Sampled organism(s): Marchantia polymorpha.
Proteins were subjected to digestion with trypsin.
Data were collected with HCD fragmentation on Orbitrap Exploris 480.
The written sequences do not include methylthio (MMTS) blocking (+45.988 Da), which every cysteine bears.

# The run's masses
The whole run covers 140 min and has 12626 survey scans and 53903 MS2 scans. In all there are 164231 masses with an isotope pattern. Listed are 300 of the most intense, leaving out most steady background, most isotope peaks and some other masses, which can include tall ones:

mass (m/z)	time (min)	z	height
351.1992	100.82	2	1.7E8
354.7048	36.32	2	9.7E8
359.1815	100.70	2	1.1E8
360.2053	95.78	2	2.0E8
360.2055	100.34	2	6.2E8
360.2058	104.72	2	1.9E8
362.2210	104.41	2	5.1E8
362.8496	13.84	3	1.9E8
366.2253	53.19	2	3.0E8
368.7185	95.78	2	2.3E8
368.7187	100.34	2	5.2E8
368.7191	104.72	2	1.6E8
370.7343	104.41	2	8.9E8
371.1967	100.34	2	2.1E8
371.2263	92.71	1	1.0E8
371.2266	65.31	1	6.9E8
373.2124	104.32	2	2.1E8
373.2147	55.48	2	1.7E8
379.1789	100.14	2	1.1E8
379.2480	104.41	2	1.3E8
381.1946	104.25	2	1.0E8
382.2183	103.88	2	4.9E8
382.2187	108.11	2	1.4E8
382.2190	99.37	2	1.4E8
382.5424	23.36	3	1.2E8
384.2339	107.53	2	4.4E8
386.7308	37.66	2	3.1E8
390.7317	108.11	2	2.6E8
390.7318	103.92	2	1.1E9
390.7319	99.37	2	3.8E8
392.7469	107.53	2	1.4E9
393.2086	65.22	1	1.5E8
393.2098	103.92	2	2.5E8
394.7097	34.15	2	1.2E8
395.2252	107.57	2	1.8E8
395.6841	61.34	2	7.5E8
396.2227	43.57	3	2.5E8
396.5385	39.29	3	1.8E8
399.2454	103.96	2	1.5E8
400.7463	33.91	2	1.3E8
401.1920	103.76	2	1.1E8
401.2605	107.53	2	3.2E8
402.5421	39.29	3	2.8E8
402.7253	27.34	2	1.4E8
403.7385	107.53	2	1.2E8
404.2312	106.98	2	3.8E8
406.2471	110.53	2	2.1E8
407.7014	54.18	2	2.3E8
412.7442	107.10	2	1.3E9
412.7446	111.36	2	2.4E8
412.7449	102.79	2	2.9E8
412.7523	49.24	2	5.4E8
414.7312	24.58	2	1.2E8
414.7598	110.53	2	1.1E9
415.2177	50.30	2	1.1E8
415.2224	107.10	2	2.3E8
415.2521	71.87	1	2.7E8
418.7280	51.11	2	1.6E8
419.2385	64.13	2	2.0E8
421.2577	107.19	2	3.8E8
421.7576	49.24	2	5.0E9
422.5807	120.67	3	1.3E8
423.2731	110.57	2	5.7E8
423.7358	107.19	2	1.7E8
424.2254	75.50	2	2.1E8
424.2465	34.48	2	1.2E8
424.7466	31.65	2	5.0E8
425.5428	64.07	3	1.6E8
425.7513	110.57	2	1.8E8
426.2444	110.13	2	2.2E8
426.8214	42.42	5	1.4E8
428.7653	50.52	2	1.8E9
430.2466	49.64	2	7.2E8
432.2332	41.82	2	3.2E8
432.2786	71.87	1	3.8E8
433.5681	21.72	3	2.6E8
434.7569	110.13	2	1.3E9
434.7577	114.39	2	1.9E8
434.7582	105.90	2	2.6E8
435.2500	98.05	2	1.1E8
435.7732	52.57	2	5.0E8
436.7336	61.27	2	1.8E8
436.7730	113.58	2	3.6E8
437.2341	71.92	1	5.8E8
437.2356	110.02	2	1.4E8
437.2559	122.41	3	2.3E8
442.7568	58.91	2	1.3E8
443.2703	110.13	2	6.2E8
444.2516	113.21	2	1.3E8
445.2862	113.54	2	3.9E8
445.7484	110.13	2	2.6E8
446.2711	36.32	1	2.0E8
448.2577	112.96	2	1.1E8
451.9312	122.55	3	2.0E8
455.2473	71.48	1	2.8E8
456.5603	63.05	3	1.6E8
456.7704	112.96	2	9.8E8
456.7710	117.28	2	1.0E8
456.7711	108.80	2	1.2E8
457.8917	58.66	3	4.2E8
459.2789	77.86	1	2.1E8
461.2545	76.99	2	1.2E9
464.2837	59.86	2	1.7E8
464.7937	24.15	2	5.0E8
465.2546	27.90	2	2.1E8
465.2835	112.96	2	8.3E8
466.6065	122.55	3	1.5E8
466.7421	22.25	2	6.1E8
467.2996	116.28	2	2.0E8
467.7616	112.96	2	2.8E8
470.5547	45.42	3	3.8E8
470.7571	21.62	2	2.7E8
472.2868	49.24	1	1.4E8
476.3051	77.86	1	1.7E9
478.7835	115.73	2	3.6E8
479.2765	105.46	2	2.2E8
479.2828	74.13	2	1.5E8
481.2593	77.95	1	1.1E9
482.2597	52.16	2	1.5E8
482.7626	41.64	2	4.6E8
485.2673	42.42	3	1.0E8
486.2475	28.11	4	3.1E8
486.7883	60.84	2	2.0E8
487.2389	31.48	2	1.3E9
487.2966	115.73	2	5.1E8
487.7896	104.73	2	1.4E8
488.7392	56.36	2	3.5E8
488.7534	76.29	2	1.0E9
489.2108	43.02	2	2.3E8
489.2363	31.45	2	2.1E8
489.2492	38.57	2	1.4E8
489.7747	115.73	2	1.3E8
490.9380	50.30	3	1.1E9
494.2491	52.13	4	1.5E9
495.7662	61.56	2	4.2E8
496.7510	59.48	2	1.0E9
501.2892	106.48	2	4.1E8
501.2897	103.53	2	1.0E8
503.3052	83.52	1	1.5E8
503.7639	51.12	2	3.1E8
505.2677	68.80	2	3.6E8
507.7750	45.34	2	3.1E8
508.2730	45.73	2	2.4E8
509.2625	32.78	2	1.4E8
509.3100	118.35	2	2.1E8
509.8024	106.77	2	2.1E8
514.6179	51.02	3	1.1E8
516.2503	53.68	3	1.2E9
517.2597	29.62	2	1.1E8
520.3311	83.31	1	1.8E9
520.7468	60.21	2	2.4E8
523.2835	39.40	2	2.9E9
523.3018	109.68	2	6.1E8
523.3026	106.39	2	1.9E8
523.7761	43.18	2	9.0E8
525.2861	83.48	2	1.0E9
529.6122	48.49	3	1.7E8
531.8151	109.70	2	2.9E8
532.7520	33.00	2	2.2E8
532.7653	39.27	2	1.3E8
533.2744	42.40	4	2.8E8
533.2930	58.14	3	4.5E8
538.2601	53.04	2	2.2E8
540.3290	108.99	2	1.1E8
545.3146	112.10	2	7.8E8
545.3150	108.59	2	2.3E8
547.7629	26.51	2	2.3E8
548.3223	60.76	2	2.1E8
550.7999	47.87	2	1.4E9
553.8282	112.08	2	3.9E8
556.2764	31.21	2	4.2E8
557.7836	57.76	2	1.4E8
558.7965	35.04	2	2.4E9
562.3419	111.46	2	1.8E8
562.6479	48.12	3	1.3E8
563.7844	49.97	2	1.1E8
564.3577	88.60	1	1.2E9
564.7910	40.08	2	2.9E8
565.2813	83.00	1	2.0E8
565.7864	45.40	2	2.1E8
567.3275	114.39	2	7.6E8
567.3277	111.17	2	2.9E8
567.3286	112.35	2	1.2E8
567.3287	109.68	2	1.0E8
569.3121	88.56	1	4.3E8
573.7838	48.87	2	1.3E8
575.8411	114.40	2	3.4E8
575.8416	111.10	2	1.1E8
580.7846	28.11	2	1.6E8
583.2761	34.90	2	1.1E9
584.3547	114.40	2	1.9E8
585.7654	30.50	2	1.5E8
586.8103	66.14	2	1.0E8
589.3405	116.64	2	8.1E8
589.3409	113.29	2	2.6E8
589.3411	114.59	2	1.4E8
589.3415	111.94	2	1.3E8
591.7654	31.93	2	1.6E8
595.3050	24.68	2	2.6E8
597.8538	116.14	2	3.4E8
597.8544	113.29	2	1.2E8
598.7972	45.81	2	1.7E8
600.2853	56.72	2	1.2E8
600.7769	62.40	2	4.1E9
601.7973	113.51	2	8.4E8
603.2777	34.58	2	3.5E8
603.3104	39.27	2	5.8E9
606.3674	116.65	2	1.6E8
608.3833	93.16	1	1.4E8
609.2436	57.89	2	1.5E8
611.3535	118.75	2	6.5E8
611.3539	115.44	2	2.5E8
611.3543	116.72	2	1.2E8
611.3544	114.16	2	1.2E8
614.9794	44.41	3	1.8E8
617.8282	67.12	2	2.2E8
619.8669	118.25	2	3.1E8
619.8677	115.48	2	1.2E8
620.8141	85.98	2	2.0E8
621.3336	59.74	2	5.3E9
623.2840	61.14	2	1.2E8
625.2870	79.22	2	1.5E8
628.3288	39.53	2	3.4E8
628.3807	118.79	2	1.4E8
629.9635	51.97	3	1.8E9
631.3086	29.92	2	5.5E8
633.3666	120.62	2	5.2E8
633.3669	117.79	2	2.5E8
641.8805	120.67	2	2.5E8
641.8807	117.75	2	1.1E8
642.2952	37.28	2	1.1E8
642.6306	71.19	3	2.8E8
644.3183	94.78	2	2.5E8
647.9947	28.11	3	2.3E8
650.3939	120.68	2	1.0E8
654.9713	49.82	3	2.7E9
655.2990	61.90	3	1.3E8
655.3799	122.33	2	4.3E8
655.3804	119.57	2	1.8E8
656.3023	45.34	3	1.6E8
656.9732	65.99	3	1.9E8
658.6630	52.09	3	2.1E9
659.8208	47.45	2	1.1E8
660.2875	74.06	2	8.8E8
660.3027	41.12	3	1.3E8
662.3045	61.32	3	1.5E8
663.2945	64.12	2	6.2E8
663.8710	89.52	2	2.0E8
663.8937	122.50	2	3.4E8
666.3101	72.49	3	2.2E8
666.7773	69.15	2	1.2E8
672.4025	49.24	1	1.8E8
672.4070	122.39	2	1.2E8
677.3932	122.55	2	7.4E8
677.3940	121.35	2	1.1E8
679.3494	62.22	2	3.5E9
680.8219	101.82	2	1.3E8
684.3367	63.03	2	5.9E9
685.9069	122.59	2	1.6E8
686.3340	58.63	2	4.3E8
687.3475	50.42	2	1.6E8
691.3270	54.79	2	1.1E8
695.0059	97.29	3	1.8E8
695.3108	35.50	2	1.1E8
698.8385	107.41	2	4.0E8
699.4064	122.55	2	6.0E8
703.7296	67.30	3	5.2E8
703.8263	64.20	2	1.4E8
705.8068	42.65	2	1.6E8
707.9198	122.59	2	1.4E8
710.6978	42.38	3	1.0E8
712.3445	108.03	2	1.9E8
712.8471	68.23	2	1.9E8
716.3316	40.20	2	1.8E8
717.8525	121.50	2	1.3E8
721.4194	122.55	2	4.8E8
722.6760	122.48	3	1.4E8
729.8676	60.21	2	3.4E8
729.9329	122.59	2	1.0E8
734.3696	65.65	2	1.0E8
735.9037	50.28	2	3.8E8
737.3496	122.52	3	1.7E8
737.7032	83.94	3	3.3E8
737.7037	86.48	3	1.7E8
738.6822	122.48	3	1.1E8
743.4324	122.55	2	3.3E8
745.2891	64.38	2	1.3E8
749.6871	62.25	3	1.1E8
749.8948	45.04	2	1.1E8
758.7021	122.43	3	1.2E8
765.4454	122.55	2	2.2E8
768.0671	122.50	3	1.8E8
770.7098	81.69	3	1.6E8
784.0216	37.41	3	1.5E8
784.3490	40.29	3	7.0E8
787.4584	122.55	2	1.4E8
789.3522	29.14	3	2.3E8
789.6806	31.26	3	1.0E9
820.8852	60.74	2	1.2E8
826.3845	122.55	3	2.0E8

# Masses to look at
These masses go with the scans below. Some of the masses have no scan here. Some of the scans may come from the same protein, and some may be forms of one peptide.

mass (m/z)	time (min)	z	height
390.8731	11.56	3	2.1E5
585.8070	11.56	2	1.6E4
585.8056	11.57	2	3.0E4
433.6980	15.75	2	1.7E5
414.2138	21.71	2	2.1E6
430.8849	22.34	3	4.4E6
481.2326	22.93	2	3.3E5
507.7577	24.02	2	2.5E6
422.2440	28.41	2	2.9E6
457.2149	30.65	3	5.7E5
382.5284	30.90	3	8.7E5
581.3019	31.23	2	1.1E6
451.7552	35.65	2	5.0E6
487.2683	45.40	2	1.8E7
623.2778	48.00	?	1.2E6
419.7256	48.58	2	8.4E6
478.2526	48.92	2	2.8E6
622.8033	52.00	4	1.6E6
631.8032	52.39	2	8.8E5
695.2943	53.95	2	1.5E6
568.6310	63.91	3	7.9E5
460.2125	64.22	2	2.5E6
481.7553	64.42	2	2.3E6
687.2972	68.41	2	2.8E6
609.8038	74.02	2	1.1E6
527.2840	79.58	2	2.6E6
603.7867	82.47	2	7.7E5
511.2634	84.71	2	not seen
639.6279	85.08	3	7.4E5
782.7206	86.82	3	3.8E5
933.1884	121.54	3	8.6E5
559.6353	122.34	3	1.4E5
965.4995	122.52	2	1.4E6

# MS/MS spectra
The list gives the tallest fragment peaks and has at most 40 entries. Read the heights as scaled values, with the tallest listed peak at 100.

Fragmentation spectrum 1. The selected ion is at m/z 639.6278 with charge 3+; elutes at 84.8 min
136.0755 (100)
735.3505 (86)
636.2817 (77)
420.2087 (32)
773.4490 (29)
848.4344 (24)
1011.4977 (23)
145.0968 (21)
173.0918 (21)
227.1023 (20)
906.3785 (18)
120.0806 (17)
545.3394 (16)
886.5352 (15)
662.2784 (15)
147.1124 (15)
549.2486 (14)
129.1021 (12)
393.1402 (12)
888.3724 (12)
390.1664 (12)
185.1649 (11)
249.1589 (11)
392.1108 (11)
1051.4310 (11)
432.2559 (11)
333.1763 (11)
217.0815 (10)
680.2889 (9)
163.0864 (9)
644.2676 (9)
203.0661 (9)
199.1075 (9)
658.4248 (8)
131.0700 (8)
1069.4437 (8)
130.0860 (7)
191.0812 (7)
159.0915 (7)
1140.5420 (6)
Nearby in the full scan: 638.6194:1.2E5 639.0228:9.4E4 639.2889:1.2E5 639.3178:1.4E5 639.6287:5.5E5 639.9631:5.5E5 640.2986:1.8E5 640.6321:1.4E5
Rank 1: TATN(+0.98)GFSPEYIVSESGEK
Conf.: fairly high
Could also be: none close
Fragment ions:
Imm-F	120.08
y1-H2O	129.10
y1-NH3	130.09
Imm-Y	136.08
a2	145.10
y1	147.11
b2	173.09
int. PE-CO	199.11
int. TN(+0.98)	217.08
int. PE	227.10
y3	333.18
int. PEY	390.17
y4	420.21
y5	549.25
y6	636.28
b7-H2O	662.28
b7	680.29
y7	735.35
y8	848.43
b9-H2O	888.37
b9	906.38
y9	1011.50
b10-H2O	1051.43
b10	1069.44
y10	1140.54

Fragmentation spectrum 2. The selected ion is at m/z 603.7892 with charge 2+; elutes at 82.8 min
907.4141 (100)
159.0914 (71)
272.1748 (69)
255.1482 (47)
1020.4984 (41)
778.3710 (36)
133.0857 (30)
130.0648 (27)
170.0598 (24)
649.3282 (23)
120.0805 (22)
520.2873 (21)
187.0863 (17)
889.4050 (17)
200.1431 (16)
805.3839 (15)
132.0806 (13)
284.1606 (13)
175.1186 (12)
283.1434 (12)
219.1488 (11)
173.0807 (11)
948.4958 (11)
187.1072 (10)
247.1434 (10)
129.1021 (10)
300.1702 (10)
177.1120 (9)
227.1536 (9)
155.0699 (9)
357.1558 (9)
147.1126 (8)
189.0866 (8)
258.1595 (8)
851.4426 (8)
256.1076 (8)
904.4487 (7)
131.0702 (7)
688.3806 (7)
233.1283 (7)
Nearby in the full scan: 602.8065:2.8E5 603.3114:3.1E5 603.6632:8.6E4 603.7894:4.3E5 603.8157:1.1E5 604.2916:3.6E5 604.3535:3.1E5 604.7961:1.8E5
Rank 1: WLEEEFTPR
Conf.: high
Could also be: none close
Fragment ions:
Imm-F	120.08
Imm-W	159.09
y1	175.12
y2-NH3	255.15
y2	272.17
b2	300.17
y4	520.29
y5	649.33
y6	778.37
y7-H2O	889.41
y7	907.41
y8	1020.50

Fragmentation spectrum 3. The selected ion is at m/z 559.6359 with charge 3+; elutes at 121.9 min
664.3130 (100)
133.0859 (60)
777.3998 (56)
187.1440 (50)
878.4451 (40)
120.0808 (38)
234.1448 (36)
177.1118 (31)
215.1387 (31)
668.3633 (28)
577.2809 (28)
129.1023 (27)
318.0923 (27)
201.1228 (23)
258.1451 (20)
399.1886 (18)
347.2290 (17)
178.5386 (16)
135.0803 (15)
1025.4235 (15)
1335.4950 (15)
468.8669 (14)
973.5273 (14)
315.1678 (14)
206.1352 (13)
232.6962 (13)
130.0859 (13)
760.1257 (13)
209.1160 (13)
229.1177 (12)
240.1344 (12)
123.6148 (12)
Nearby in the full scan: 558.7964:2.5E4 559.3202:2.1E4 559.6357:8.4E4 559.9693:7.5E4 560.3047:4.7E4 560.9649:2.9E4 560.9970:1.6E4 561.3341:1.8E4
Rank 1: VGTLDSLLTLSDDLSK
Conf.: fairly high
Could also be: none close
Fragment ions:
a2	129.10
y1-NH3	130.09
int. TL-CO	187.14
int. SL	201.12
int. TL	215.14
int. LD	229.12
y2	234.14
b3-H2O	240.13
b3	258.15
int. SDD	318.09
y3	347.23
y5	577.28
y6	664.31
b7-H2O	668.36
y7	777.40
y8	878.45
y9-H2O	973.53

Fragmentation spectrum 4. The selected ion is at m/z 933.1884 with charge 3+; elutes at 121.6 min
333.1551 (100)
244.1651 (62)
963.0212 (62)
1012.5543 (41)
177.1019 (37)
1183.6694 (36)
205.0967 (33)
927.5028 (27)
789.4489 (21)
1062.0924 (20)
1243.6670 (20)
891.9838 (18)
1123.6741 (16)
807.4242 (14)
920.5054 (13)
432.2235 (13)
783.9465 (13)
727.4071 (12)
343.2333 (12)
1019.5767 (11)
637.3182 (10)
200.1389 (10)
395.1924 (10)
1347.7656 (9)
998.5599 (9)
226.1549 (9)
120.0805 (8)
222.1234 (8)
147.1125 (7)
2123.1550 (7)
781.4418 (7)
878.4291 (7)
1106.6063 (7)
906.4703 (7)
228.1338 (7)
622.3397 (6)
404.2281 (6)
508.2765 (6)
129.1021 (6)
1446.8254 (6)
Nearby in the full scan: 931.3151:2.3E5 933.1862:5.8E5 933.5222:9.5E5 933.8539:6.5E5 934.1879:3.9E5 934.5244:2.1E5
Rank 1: GFQVPPAELEGILVSHPLITDAAVVPK
Conf.: fairly high
Could also be: none close
Fragment ions:
Imm-F	120.08
y1-H2O	129.10
y1	147.11
a2	177.10
int. QV-CO	200.14
b2	205.10
y2-H2O	226.15
int. QV	228.13
y2	244.17
b3	333.16
y3	343.23
int. PPAE	395.19
a4	404.23
b4	432.22
int. PPAEL	508.28
int. PPAELE	637.32
p-NH3 3+	927.50
y11	1123.67
y23 2+	1183.67
y13	1347.77
y14	1446.83

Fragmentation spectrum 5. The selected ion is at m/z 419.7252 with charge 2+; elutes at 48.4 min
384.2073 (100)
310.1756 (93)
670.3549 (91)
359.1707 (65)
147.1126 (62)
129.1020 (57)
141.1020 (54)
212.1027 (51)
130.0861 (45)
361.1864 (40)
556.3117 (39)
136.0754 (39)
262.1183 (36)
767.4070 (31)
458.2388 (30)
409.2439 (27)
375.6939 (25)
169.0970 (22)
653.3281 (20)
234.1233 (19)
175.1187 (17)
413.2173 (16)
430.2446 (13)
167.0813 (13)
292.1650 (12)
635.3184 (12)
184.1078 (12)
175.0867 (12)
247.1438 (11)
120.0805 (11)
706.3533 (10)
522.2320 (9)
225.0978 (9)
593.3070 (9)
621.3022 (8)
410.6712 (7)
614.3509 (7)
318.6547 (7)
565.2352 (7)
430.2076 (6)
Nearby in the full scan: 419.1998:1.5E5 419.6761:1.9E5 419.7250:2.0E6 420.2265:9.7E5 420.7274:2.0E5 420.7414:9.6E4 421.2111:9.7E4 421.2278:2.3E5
Rank 1: APNFVYK
Conf.: high
Could also be: none close
Fragment ions:
Imm-F	120.08
y1-H2O	129.10
y1-NH3	130.09
Imm-Y	136.08
a2	141.10
y1	147.11
b2	169.10
int. PN-CO	184.11
int. PN	212.10
int. NF-CO	234.12
int. FV	247.14
int. NF	262.12
y2-H2O	292.17
y2	310.18
int. PNF	359.17
int. NFV	361.19
y6-NH3 2+	375.69
y6 2+	384.21
y3	409.24
b4	430.21
int. PNFV	458.24
y4	556.31
int. PNFVY	621.30
y5-NH3	653.33
y5	670.35
y6	767.41

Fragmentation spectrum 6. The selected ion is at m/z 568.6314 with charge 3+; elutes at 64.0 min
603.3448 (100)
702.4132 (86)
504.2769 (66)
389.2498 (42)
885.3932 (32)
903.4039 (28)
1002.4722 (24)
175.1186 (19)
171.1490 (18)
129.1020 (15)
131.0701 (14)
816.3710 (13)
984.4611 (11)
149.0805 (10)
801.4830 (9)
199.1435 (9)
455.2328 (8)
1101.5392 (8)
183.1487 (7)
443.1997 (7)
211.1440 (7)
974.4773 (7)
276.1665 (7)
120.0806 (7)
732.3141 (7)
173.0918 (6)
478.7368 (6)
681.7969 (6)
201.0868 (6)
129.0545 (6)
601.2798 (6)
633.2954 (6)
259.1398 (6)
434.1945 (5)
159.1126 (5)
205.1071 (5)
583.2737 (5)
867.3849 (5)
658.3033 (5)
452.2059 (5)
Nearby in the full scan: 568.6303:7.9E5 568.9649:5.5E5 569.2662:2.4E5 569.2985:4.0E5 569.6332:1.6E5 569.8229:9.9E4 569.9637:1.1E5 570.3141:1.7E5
Rank 1: KVEEN(+0.98)GTGSVVVDLTR
Conf.: fairly high
Could also be: none close
Fragment ions:
int. VV-CO	171.15
y1	175.12
int. VV	199.14
b2-NH3	211.14
y2-NH3	259.14
y2	276.17
y3	389.25
b9-H2O 2+	443.20
b9 2+	452.21
y4	504.28
b5-H2O	583.27
b5	601.28
y5	603.34
b6	658.30
y6	702.41
y7	801.48
b8	816.37
b9-H2O	885.39
b9	903.40
a10	974.48
b10-H2O	984.46
b10	1002.47
b11	1101.54

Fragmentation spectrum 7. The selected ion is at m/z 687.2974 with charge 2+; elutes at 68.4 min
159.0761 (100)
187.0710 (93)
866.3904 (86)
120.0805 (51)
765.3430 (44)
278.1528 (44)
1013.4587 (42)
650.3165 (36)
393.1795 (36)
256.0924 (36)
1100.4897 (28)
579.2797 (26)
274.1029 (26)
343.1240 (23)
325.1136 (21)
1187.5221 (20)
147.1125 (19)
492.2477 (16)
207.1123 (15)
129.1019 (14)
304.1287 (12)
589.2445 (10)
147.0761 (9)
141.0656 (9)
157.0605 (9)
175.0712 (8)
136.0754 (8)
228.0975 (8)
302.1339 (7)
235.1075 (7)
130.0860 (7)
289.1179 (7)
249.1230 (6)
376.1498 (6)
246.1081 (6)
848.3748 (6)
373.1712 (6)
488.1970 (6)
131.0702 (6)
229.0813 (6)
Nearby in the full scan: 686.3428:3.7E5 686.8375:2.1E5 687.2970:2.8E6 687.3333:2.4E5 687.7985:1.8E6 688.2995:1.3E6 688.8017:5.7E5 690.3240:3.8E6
Rank 1: DASSFTDASVDMK
Conf.: high
Could also be: none close
Fragment ions:
Imm-F	120.08
y1-H2O	129.10
y1-NH3	130.09
int. SS-CO	147.08
y1	147.11
int. SS-H2O	157.06
a2	159.08
int. SS	175.07
b2	187.07
int. SF-CO	207.11
int. SF	235.11
a3	246.11
int. FT	249.12
b3-H2O	256.09
b3	274.10
y2	278.15
int. SVD	302.13
b4-H2O	343.12
int. DASV	373.17
y3-NH3	376.15
y3	393.18
y4	492.25
y5	579.28
y6	650.32
y7	765.34
y8-H2O	848.37
y8	866.39
y9	1013.46
y10	1100.49
y11	1187.52

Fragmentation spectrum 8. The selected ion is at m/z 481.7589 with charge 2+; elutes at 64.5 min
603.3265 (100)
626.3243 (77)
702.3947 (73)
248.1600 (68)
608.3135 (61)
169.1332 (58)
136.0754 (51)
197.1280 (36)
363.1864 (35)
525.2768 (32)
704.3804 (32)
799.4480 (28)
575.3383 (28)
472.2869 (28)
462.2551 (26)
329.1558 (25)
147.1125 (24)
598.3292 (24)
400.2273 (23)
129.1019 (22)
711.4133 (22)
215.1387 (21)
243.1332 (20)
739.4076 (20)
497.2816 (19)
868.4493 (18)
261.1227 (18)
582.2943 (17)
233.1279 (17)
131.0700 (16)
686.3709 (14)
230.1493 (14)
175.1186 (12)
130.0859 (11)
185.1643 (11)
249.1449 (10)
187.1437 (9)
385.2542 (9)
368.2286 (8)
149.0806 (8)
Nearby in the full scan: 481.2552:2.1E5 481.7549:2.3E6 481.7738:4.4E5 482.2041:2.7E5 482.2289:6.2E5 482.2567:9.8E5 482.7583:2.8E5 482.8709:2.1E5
Rank 1: YPVMSPLR
Conf.: high
Could also be: none close
Fragment ions:
Imm-Y	136.08
y1	175.12
a2	233.13
b2	261.12
y3-NH3	368.23
y3	385.25
y7 2+	400.23
y4	472.29
y5	603.33
y6	702.39
y7	799.45
Likely also present: DGRPVTIELVDTK (3+), giving y1 147.11, y2 248.16, b3 329.16, y3 363.19, y4 462.26, b5 525.28, y5 575.34, b6 626.32, y6 704.38, b7 739.41, b8 868.45

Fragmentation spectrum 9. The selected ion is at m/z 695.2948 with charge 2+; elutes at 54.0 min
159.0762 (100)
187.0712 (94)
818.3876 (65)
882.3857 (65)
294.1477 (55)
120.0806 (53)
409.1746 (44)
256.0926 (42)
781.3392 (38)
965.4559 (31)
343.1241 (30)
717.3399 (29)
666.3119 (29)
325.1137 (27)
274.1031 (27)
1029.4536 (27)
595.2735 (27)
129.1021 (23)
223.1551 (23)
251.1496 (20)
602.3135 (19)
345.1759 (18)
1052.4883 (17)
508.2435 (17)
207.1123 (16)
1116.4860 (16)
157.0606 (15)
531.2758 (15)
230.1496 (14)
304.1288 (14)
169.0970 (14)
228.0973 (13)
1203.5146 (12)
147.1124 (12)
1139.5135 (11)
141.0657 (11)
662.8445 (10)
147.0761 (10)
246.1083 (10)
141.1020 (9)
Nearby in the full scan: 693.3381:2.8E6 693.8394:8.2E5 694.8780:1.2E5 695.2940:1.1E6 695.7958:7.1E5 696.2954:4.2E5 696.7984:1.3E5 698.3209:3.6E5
Relative to scan 7, this peptide measures about 15.99 Da heavier. The peaks in common include scan 7's b2, b3 and y1. Shifted by that mass: that scan's y2 to 294.15, y3 to 409.17, y4 to 508.24, y5 to 595.27, y6 to 666.31.
Rank 1: DASSFTDASVDM(+15.99)K
Conf.: high
Could also be: none close
Fragment ions:
Imm-F	120.08
y1-H2O	129.10
y1	147.11
a2	159.08
b2	187.07
y2-CH4SO	230.15
a3	246.11
b3-H2O	256.09
b3	274.10
y2	294.15
b4-H2O	343.12
y3-CH4SO	345.18
y3	409.17
y4	508.24
y5-CH4SO	531.28
y5	595.27
y6-CH4SO	602.31
y6	666.31
y7-CH4SO	717.34
y7	781.34
y8-CH4SO	818.39
y8	882.39
y9-CH4SO	965.46
y9	1029.45
y10-CH4SO	1052.49
y10	1116.49
y11-CH4SO	1139.51
y11	1203.51

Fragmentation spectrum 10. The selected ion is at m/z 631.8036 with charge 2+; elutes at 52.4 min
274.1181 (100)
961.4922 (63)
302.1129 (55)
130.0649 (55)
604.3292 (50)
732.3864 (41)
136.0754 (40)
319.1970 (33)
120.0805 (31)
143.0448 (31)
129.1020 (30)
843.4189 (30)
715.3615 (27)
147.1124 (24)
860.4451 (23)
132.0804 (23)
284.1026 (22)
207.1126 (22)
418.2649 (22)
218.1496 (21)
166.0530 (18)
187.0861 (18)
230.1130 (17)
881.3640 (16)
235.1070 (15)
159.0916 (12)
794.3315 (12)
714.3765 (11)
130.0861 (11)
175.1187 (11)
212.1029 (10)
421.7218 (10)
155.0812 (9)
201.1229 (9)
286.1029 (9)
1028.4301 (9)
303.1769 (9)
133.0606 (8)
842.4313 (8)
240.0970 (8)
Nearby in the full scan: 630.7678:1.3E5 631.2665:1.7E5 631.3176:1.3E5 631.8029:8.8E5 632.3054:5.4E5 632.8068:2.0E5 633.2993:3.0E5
Rank 1: DWTQQGEVTAK
Conf.: high
Could also be: none close
Fragment ions:
y1-H2O	129.10
y1-NH3	130.09
y1	147.11
Imm-W	159.09
y2-NH3	201.12
int. TQ-H2O	212.10
y2	218.15
int. TQ	230.11
a2	274.12
b2-H2O	284.10
b2	302.11
y3	319.20
y4	418.26
y8-H2O 2+	421.72
y6	604.33
y7-H2O	714.38
y7-NH3	715.36
y7	732.39
y8-H2O	842.43
y8-NH3	843.42
y8	860.45
y9	961.49
b9-NH3	1028.43

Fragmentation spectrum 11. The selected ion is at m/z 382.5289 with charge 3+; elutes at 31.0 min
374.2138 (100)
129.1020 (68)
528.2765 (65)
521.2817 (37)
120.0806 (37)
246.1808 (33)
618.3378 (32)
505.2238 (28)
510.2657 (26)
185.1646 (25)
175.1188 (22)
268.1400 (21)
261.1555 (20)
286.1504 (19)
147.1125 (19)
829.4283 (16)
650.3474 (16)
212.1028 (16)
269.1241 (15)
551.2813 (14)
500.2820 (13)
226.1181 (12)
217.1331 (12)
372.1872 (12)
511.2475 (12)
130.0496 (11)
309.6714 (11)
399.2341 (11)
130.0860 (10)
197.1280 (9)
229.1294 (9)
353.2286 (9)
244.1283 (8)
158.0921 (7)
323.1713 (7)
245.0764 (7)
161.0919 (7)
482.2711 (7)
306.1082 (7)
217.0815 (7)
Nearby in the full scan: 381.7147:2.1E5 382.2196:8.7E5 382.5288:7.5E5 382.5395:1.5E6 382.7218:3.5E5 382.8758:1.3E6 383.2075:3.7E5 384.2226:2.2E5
Rank 1: ERIELDENK
Conf.: high
Could also be: none close
Fragment ions:
y1-H2O	129.10
y1-NH3	130.09
y1	147.11
y2-NH3	244.13
y2	261.16
b2-H2O	268.14
b2-NH3	269.12
b2	286.15
y3-H2O	372.19
b3	399.23
a4	500.28
y4	505.22
b4-H2O	510.27
b4-NH3	511.25
b4	528.28

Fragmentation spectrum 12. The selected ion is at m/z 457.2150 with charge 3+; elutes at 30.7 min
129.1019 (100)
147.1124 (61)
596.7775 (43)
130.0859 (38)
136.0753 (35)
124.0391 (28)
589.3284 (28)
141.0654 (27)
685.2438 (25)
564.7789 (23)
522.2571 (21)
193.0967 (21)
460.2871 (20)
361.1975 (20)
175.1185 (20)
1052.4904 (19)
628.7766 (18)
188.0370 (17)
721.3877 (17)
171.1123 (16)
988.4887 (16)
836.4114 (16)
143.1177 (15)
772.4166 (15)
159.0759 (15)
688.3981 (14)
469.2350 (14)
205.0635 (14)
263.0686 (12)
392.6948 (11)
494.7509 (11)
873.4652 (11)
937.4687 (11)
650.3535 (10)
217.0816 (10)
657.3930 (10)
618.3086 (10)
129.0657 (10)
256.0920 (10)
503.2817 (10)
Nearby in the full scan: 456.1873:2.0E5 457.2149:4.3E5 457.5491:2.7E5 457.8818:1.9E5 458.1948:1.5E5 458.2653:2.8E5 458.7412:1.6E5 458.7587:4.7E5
Rank 1: LGM(+15.99)DTDAKDM(+15.99)LK
Conf.: high
Could also be: none close
Fragment ions:
y1-H2O	129.10
y1-NH3	130.09
a2	143.12
y1	147.11
b2	171.11
y6 2+	361.20
y8 2+	469.24
y4	522.26
y11-CH4SO 2+	596.78
y11 2+	628.78
y5	650.35
y6-CH4SO	657.39
y6	721.39
y7-CH4SO	772.42
y7	836.41
y8-CH4SO	873.47
y8	937.47
y9-CH4SO	988.49
y9	1052.49

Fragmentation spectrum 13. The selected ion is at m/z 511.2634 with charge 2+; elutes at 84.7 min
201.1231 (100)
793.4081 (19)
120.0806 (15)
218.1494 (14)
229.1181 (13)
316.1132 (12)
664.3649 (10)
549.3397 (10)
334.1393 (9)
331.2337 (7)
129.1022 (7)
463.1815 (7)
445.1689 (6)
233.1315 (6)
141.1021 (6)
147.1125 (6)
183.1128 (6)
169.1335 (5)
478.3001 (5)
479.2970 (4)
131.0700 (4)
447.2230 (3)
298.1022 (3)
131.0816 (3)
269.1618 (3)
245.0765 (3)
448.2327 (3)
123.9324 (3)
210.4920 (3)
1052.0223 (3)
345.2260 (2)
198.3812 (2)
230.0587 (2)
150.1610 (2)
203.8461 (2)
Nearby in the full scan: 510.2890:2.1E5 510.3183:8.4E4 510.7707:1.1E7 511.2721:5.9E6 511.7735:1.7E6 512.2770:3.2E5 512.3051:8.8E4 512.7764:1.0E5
Rank 1: DLEDAFIAK
Conf.: high
Could also be: none close
Fragment ions:
Imm-F	120.08
y1-H2O	129.10
y1	147.11
a2	201.12
y2	218.15
b2	229.12
int. ED	245.08
int. EDA-H2O	298.10
int. EDA	316.11
y3	331.23
int. DAF	334.14
int. DAFI	447.22
int. EDAF	463.18
y4	478.30
y5	549.34
y6	664.36
y7	793.41

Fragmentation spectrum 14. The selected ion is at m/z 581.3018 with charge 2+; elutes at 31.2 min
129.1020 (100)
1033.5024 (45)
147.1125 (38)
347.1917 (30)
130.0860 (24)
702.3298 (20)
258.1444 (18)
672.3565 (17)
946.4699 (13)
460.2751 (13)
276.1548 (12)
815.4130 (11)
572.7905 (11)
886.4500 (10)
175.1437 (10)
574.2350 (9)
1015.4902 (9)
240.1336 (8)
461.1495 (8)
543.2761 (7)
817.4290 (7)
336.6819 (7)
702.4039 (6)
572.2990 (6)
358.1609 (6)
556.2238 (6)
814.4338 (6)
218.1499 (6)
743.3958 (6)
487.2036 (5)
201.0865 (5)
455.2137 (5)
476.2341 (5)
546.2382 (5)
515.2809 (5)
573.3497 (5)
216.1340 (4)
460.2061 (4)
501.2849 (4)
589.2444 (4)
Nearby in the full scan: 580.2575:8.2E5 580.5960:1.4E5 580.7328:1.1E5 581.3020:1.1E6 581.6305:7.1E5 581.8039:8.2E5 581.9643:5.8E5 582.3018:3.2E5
Rank 1: KSEDELIAEK
Conf.: high
Could also be: none close
Fragment ions:
y1-H2O	129.10
y1-NH3	130.09
y1	147.11
int. AE	201.09
b2	216.13
y2-H2O	258.14
y2	276.15
y3	347.19
int. DEL	358.16
b4	460.21
y4	460.28
int. SEDE	461.15
int. EDEL	487.20
p-H2O 2+	572.30
p-NH3 2+	572.79
b5	589.24
b6	702.33
y6	702.40
b7	815.41
y7	817.43
b8	886.45
y8	946.47
b9	1015.49
y9	1033.50
Likely also present: KEDGIKEEAAPVEEAK (3+), giving y2 218.15, y4 476.23, b5 543.28, y6 672.36, y7 743.40, y8 814.43

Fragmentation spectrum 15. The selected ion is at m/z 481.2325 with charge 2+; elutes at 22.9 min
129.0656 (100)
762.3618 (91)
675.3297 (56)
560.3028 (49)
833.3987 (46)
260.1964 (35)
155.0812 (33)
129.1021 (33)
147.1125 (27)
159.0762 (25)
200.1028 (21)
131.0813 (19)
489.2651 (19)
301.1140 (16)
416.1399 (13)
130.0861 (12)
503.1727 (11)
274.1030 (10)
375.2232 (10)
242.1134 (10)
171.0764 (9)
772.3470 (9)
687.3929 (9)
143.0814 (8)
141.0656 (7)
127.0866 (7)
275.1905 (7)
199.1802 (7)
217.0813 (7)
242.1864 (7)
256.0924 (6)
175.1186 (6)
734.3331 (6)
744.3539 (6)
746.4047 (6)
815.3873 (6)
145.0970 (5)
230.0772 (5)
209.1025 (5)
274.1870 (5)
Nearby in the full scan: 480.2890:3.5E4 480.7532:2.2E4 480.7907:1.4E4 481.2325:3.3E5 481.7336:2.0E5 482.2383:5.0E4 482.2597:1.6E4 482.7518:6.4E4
Rank 1: GAASDANDLK
Conf.: high
Could also be: none close
Fragment ions:
b2	129.07
y1-H2O	129.10
y1-NH3	130.09
int. AS-CO	131.08
int. AS-H2O	141.07
int. AA	143.08
y1	147.11
int. AS	159.08
b3	200.10
int. ND	230.08
y2-H2O	242.19
int. ASD-H2O	256.09
y2	260.20
int. ASD	274.10
int. DAN	301.11
y3	375.22
int. DAND	416.14
y4	489.27
y5	560.30
y6	675.33
y7-H2O	744.35
y7	762.36
y8-H2O	815.39
y8	833.40

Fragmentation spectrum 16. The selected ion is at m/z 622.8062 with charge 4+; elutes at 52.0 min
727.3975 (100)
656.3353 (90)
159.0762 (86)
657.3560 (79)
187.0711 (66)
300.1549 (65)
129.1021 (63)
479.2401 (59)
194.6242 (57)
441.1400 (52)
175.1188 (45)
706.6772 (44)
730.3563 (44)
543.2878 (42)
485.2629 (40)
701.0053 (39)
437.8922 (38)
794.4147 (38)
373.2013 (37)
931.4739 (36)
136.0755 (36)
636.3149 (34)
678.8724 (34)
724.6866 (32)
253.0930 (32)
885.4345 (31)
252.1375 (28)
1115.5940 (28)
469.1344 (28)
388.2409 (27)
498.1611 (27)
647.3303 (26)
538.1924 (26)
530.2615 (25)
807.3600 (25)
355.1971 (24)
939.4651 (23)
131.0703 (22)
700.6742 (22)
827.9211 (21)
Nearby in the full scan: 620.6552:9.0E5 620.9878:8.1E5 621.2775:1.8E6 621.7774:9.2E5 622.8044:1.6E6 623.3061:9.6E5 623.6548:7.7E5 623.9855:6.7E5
Rank 1: DAIAPNHDTLEPEKPDLEN(+0.98)GRR
Conf.: high
Could also be: none close
Fragment ions:
a2	159.08
y1	175.12
b2	187.07
y3 2+	194.62
y4 2+	252.14
int. HD	253.09
b3	300.15
int. PEK	355.20
y6 2+	373.20
y3	388.24
y11 3+	437.89
y8 2+	479.24
y9 2+	543.29
y16 3+	636.31
y11-H2O 2+	647.33
y11 2+	656.34
y18 3+	706.68
y19 3+	730.36
y14 2+	827.92
y15 2+	885.43
y8-H2O	939.47

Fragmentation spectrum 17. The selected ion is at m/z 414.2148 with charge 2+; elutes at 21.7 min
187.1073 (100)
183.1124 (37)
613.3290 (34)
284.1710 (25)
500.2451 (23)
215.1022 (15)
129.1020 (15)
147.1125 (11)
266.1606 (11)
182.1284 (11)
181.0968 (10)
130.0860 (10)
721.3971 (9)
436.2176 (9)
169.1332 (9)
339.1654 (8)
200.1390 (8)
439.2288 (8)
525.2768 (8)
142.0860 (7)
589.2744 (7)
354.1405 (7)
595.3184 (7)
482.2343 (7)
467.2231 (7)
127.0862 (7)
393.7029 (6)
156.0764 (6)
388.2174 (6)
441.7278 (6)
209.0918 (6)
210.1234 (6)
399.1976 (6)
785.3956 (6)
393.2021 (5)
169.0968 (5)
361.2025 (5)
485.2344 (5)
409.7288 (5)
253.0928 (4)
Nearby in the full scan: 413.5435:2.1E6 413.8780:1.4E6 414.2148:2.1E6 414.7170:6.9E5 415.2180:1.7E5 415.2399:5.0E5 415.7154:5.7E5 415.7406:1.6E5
Rank 1: DVITDHK
Conf.: fairly high
Could also be: none close
Fragment ions:
y1-H2O	129.10
y1-NH3	130.09
y1	147.11
a2	187.11
b2	215.10
int. DH	253.09
y2-H2O	266.16
y2	284.17
int. TDH	354.14
y3	399.20
int. ITDH	467.22
y4-H2O	482.23
y4	500.25
y5-H2O	595.32
y5	613.33

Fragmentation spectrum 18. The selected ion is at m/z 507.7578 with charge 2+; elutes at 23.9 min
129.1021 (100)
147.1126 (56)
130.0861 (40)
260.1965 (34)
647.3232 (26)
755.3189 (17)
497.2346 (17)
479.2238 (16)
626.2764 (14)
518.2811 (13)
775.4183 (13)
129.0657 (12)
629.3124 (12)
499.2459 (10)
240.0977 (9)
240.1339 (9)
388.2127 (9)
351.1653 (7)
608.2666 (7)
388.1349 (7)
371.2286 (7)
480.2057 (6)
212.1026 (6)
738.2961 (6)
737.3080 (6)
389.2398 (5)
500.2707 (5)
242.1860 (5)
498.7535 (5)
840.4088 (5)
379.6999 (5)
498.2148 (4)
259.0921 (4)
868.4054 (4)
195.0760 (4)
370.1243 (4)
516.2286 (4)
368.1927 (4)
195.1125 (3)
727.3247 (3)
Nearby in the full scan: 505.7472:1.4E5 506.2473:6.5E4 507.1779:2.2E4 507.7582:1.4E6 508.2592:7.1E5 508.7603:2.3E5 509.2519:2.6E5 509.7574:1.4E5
Rank 1: (-17.03)-QQKEEELK
Conf.: high
Could also be: none close
Fragment ions:
y1-H2O	129.10
y1-NH3	130.09
y1	147.11
a2	212.10
b2	240.10
y2-H2O	242.19
int. EE	259.09
y2	260.20
b3-NH3	351.17
b3	368.19
int. EEE-H2O	370.12
y3-H2O	371.23
y6-NH3 2+	379.70
int. EEE	388.13
y6 2+	388.21
y3	389.24
b4-H2O	479.22
b4-NH3	480.21
b4	497.23
p-H2O 2+	498.75
p-NH3 2+	499.25
y4-H2O	500.27
int. KEEE	516.23
y4	518.28
b5-H2O	608.27
b5	626.28
y5-H2O	629.31
y5	647.32
a6	727.32
b6-H2O	737.31
b6-NH3	738.30
b6	755.32
y6	775.42
a7	840.41
b7	868.41

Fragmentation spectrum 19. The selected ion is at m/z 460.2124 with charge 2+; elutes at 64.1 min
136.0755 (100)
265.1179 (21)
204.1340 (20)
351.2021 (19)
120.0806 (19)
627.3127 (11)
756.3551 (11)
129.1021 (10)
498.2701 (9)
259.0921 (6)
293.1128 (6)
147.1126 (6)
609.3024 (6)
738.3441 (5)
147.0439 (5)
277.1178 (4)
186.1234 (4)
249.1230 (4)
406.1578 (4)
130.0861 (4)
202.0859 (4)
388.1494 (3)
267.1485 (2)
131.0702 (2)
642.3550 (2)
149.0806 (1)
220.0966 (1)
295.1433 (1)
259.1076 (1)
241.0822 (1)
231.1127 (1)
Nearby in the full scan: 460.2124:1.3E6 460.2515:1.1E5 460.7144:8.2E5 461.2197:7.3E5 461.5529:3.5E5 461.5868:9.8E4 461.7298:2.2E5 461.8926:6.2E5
Rank 1: YEEFFGK
Conf.: high
Could also be: none close
Fragment ions:
Imm-F	120.08
y1-H2O	129.10
y1-NH3	130.09
Imm-Y	136.08
y1	147.11
y2-H2O	186.12
y2	204.13
int. EE-H2O	241.08
int. EF-CO	249.12
int. EE	259.09
int. EF-H2O	259.11
a2	265.12
int. FF-CO	267.15
int. EF	277.12
b2	293.11
int. FF	295.14
y3	351.20
int. EEF-H2O	388.15
int. EEF	406.16
y4	498.27
y5-H2O	609.30
y5	627.31
y6-H2O	738.34
y6	756.36

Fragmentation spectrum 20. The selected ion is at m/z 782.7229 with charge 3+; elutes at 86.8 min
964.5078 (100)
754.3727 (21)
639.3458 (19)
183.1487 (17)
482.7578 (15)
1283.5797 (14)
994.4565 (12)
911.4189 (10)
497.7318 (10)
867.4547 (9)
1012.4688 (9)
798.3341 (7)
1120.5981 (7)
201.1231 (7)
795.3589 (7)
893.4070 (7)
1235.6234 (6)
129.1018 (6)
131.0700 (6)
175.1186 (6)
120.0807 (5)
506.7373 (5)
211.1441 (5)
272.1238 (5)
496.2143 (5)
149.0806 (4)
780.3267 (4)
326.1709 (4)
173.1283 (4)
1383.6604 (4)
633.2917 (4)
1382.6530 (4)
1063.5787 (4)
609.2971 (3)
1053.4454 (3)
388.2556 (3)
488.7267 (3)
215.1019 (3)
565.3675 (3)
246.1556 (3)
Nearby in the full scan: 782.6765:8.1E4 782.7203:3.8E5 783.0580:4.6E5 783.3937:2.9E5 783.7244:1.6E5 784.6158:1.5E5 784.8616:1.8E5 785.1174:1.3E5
Rank 1: ATGHENTSLTVDGVPIDSYITR
Conf.: high
Could also be: none close
Fragment ions:
int. SL-CO	173.13
y1	175.12
int. PI-CO	183.15
int. SL	201.12
int. PI	211.14
int. VD	215.10
int. VDG	272.12
int. PID	326.17
y8 2+	482.76
b5	496.21
b10-H2O 2+	497.73
b10 2+	506.74
b13-H2O 2+	633.29
y5	639.35
y6	754.37
b8-H2O	780.33
b8	798.33
y7	867.45
b9-H2O	893.41
b9	911.42
y8	964.51
b10-H2O	994.46
b10	1012.47
y9	1063.58
y10	1120.60
y11	1235.62
b13	1283.58
b14	1382.65
b14 M+1	1383.66

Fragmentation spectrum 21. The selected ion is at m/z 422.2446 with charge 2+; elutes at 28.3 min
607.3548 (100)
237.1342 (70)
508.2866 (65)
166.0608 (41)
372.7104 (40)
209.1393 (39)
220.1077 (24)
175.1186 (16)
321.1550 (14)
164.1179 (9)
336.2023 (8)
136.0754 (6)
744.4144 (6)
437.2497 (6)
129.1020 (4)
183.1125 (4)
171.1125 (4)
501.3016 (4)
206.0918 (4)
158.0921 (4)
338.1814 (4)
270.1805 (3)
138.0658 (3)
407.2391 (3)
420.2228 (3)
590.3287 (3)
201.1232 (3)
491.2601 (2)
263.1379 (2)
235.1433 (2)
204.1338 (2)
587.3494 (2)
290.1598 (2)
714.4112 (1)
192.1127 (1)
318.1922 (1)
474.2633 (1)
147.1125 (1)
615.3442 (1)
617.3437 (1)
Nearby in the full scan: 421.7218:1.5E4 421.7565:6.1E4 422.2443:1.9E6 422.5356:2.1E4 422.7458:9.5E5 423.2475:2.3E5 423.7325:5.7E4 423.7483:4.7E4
Rank 1: VHVAVYR
Conf.: high
Could also be: none close
Fragment ions:
Imm-Y	136.08
y1-NH3	158.09
int. VA	171.11
y1	175.12
a2	209.14
int. VY-CO	235.14
b2	237.13
int. VY	263.14
int. VAV	270.18
b3-H2O	318.19
y2-NH3	321.16
b3	336.20
y2	338.18
y6 2+	372.71
b4	407.24
y3-NH3	420.22
y3	437.25
y4-NH3	491.26
y4	508.29
y5-NH3	590.33
y5	607.35
y6	744.41

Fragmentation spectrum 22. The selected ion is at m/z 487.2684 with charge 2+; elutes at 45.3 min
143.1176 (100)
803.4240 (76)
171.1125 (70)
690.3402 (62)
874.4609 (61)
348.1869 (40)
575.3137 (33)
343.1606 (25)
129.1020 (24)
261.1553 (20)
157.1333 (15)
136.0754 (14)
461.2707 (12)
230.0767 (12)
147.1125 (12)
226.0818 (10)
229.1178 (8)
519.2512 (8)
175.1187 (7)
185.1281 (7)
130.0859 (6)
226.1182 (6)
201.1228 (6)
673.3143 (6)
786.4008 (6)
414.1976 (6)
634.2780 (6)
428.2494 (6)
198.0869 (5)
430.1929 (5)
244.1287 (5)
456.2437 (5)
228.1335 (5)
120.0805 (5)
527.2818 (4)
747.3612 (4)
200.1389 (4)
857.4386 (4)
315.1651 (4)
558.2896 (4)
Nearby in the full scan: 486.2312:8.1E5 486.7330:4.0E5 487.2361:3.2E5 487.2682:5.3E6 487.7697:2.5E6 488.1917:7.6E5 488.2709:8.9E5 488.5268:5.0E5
Rank 1: VALDNLSNK
Conf.: high
Could also be: none close
Fragment ions:
y1-H2O	129.10
y1-NH3	130.09
a2	143.12
y1	147.11
int. AL-CO	157.13
b2	171.11
int. AL	185.13
int. NL-CO	200.14
int. LS	201.12
int. NL	228.13
int. LD	229.12
int. DN	230.08
y2-NH3	244.13
y2	261.16
int. NLS	315.17
int. LDN	343.16
y3	348.19
int. ALDN	414.20
int. DNLS	430.19
int. LDNL	456.24
y4	461.27
y5-NH3	558.29
y5	575.31
y6-NH3	673.31
y6	690.34
y7-NH3	786.40
y7	803.42
y8-NH3	857.44
y8	874.46

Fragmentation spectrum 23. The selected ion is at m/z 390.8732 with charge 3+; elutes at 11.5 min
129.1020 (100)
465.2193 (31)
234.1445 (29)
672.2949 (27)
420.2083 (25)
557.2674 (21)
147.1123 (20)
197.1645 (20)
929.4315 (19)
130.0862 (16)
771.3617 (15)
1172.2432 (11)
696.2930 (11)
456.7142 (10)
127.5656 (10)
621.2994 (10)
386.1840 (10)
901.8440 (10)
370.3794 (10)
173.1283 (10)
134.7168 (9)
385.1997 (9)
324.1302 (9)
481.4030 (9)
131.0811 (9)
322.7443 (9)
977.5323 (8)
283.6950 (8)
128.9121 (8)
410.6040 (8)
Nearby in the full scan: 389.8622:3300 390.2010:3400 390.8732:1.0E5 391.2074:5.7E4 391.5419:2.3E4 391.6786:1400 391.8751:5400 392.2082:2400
Rank 1: KLGTVDHGESK
Conf.: high
Could also be: none close
Fragment ions:
y1-H2O	129.10
y1-NH3	130.09
y1	147.11
y2	234.14
int. HGE	324.13
p-NH3 3+	385.20
y7 2+	386.18
y4	420.21
y9 2+	465.22
y5	557.27
y6	672.29
y7	771.36
y9	929.43

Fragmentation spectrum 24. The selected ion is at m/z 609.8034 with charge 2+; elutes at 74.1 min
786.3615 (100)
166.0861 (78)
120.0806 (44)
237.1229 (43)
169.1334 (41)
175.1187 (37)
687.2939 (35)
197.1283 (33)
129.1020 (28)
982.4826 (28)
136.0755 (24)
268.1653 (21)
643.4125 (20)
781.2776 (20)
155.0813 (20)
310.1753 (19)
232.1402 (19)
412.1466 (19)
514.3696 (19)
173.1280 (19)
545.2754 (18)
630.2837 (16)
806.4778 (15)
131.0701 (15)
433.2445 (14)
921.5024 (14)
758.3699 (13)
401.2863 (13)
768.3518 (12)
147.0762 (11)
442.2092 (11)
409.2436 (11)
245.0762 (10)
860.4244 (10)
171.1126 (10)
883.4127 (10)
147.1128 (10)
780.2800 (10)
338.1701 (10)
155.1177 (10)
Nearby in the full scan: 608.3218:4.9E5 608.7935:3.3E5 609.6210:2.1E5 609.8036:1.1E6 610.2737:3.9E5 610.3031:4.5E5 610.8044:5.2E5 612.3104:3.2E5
Rank 1: KDEGAGEVPVAF
Conf.: fairly high
Could also be: none close
Fragment ions:
Imm-F	120.08
y1	166.09
int. VP-CO	169.13
int. VA	171.11
int. VP	197.13
y2	237.12
int. DE	245.08
int. PVA	268.17
y4	433.24
b9 2+	442.21
b7	687.29
a8	758.37
b8-H2O	768.35
b8	786.36
b9	883.41
b10	982.48

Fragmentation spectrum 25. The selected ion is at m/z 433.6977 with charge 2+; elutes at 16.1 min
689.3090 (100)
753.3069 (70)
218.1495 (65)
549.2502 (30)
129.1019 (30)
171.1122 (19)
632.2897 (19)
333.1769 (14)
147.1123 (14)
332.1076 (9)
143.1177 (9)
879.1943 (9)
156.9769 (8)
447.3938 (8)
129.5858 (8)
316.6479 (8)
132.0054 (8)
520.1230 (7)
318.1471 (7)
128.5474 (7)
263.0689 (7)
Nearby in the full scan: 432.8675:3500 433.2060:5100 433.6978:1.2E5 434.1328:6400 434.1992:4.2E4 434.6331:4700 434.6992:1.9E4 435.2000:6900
Compared with scan 12, the neutral mass is about 503.24 Da lighter. Recurring here: that scan's b2 and y1. Shifted by that mass: scan 12's y6 to 218.15 (y2 here), y7 to 333.18 (y3 here), y9 to 549.25 (y5 here).
Rank 1: LGM(+15.99)DTDAK
Conf.: high
Could also be: none close
Fragment ions:
y1-H2O	129.10
a2	143.12
y1	147.11
b2	171.11
y2	218.15
int. M(+15.99)D	263.07
b3	318.15
int. DTD	332.11
y3	333.18
y5	549.25
y6-CH4SO	632.29
y7-CH4SO	689.31
y7	753.31

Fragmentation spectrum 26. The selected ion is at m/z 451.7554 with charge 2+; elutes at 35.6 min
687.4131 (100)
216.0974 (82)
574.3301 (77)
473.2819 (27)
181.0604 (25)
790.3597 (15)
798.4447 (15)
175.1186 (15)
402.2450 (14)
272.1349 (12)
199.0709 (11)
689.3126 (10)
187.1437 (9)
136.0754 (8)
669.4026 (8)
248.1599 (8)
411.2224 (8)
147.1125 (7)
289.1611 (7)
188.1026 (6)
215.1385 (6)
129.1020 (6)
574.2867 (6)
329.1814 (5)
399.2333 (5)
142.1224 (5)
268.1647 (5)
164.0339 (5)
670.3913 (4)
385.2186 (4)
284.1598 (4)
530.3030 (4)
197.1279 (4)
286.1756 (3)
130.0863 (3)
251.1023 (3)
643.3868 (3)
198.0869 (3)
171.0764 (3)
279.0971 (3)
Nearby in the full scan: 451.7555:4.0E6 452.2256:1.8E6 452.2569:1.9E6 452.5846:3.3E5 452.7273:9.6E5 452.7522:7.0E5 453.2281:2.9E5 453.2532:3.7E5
Rank 1: SQLTAINR
Conf.: high
Could also be: none close
Fragment ions:
y1	175.12
int. LT-CO	187.14
a2	188.10
int. LT-H2O	197.13
b2-H2O	198.09
b2-NH3	199.07
int. LT	215.14
b2	216.10
int. LTA-H2O	268.16
y2-NH3	272.13
int. LTA	286.18
y2	289.16
b3	329.18
y3-NH3	385.22
y7-H2O 2+	399.23
y3	402.25
y4	473.28
y5	574.33
y6-H2O	669.40
y6-NH3	670.39
y6	687.41
y7-NH3	798.44

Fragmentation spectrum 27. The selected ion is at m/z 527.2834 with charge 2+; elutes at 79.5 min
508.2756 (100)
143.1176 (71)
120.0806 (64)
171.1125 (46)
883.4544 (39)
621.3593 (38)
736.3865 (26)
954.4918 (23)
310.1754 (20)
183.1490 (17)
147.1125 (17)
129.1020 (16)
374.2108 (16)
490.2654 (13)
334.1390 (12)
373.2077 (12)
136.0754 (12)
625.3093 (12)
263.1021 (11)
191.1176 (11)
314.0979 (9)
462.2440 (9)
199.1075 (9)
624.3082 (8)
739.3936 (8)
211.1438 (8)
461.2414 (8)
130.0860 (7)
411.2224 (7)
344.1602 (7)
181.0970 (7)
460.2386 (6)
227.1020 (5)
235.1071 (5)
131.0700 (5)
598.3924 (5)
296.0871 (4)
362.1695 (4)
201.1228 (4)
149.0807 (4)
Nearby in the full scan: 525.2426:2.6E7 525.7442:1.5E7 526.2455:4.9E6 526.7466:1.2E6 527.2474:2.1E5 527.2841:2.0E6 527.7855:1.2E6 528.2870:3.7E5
Rank 1: VAFDIPTYK
Conf.: high
Could also be: none close
Fragment ions:
Imm-F	120.08
y1-H2O	129.10
y1-NH3	130.09
Imm-Y	136.08
a2	143.12
y1	147.11
b2	171.11
int. PT-H2O	181.10
int. IP-CO	183.15
int. PT	199.11
int. IP	211.14
int. FD-CO	235.11
int. FD	263.10
y2	310.18
int. AFD	334.14
int. PTY-H2O	344.16
int. PTY	362.17
y3	411.22
y4-H2O	490.27
y4	508.28
y5	621.36
y6	736.39
y7	883.45
y8	954.49

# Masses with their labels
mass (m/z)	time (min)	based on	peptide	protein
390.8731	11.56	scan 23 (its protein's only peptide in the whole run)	KLGTVDHGESK	NADH dehydrogenase [ubiquinone] 1 alpha subcomplex subunit 6 (A0A176VZI0) (rests on one peptide)
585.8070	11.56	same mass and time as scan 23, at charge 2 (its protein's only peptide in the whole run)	KLGTVDHGESK	NADH dehydrogenase [ubiquinone] 1 alpha subcomplex subunit 6 (A0A176VZI0) (rests on one peptide)
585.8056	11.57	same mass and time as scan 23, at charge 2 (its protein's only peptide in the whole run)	KLGTVDHGESK	NADH dehydrogenase [ubiquinone] 1 alpha subcomplex subunit 6 (A0A176VZI0) (rests on one peptide)
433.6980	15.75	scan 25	LGM(+15.99)DTDAK	non-specific serine/threonine protein kinase (A0A176VD17)
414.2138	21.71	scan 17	DVITDHK	malate dehydrogenase (NADP(+)) (A0A2R6X7Q8)
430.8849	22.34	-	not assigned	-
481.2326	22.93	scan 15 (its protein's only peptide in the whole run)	GAASDANDLK	RNA helicase (A0AAF6B6C8) (rests on one peptide)
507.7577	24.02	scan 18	(-17.03)-QQKEEELK	V-type proton ATPase subunit C (A0A176VX99)
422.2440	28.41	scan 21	VHVAVYR	Uncharacterized protein (A0A176WT10)
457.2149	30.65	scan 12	LGM(+15.99)DTDAKDM(+15.99)LK	non-specific serine/threonine protein kinase (A0A176VD17)
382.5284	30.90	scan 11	ERIELDENK	U3 small nucleolar ribonucleoprotein protein MPP10 (A0A2R6WLH2)
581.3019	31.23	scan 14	KSEDELIAEK	malate dehydrogenase (NADP(+)) (A0A2R6X7Q8)
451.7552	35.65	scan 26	SQLTAINR	V-type proton ATPase subunit C (A0A176VX99)
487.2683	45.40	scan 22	VALDNLSNK	V-type proton ATPase subunit C (A0A176VX99)
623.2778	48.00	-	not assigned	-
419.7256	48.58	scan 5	APNFVYK	non-specific serine/threonine protein kinase (A0A176VD17)
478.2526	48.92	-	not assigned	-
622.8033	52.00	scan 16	DAIAPNHDTLEPEKPDLEN(+0.98)GRR	non-specific serine/threonine protein kinase (A0A176VD17)
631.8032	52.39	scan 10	DWTQQGEVTAK	U3 small nucleolar ribonucleoprotein protein MPP10 (A0A2R6WLH2)
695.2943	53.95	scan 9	DASSFTDASVDM(+15.99)K	LysM domain-containing protein (A0A176VM98)
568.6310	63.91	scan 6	KVEEN(+0.98)GTGSVVVDLTR	RRM domain-containing protein (A0A176VI22)
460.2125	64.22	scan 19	YEEFFGK	U3 small nucleolar ribonucleoprotein protein MPP10 (A0A2R6WLH2)
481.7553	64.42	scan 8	YPVMSPLR	V-type proton ATPase subunit C (A0A176VX99)
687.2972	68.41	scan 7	DASSFTDASVDMK	LysM domain-containing protein (A0A176VM98)
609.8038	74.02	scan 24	KDEGAGEVPVAF	4-coumarate--CoA ligase (A0A176VST6)
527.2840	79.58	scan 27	VAFDIPTYK	V-type proton ATPase subunit C (A0A176VX99)
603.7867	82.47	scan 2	WLEEEFTPR	malate dehydrogenase (NADP(+)) (A0A2R6X7Q8)
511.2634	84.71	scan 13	DLEDAFIAK	4-coumarate--CoA ligase (A0A176VST6)
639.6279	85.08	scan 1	TATN(+0.98)GFSPEYIVSESGEK	non-specific serine/threonine protein kinase (A0A176VD17)
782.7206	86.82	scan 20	ATGHENTSLTVDGVPIDSYITR	V-type proton ATPase subunit C (A0A176VX99)
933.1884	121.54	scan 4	GFQVPPAELEGILVSHPLITDAAVVPK	4-coumarate--CoA ligase (A0A176VST6)
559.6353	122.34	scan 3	VGTLDSLLTLSDDLSK	V-type proton ATPase subunit C (A0A176VX99)
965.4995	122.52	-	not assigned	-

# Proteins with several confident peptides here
- Scans 1, 5, 12, 16 and 25: 5 peptides of non-specific serine/threonine protein kinase (AXG93_723s1140, A0A176VD17). These scans cover residues 10-31, 50-74 and 465-476 of its 490 residues.
- Scans 2, 14 and 17: 3 peptides of malate dehydrogenase (NADP(+)) (MARPO_0031s0108, A0A2R6X7Q8). These scans cover residues 538-553 and 643-652 of its 678 residues.
- Scans 3, 8, 18, 20, 22, 26 and 27: 7 peptides of V-type proton ATPase subunit C (AXG93_523s1180, A0A176VX99). These scans cover residues 30-38, 46-61, 83-104, 112-119, 148-155, 258-265 and 332-340 of its 446 residues.
- Scans 4, 13 and 24: 3 peptides of 4-coumarate--CoA ligase (AXG93_1953s1040, A0A176VST6). These scans cover residues 328-336 and 457-495 of its 549 residues.
- Scans 10, 11 and 19: 3 peptides of U3 small nucleolar ribonucleoprotein protein MPP10 (MARPO_0077s0037, A0A2R6WLH2). These scans cover residues 266-272, 343-353 and 414-422 of its 619 residues.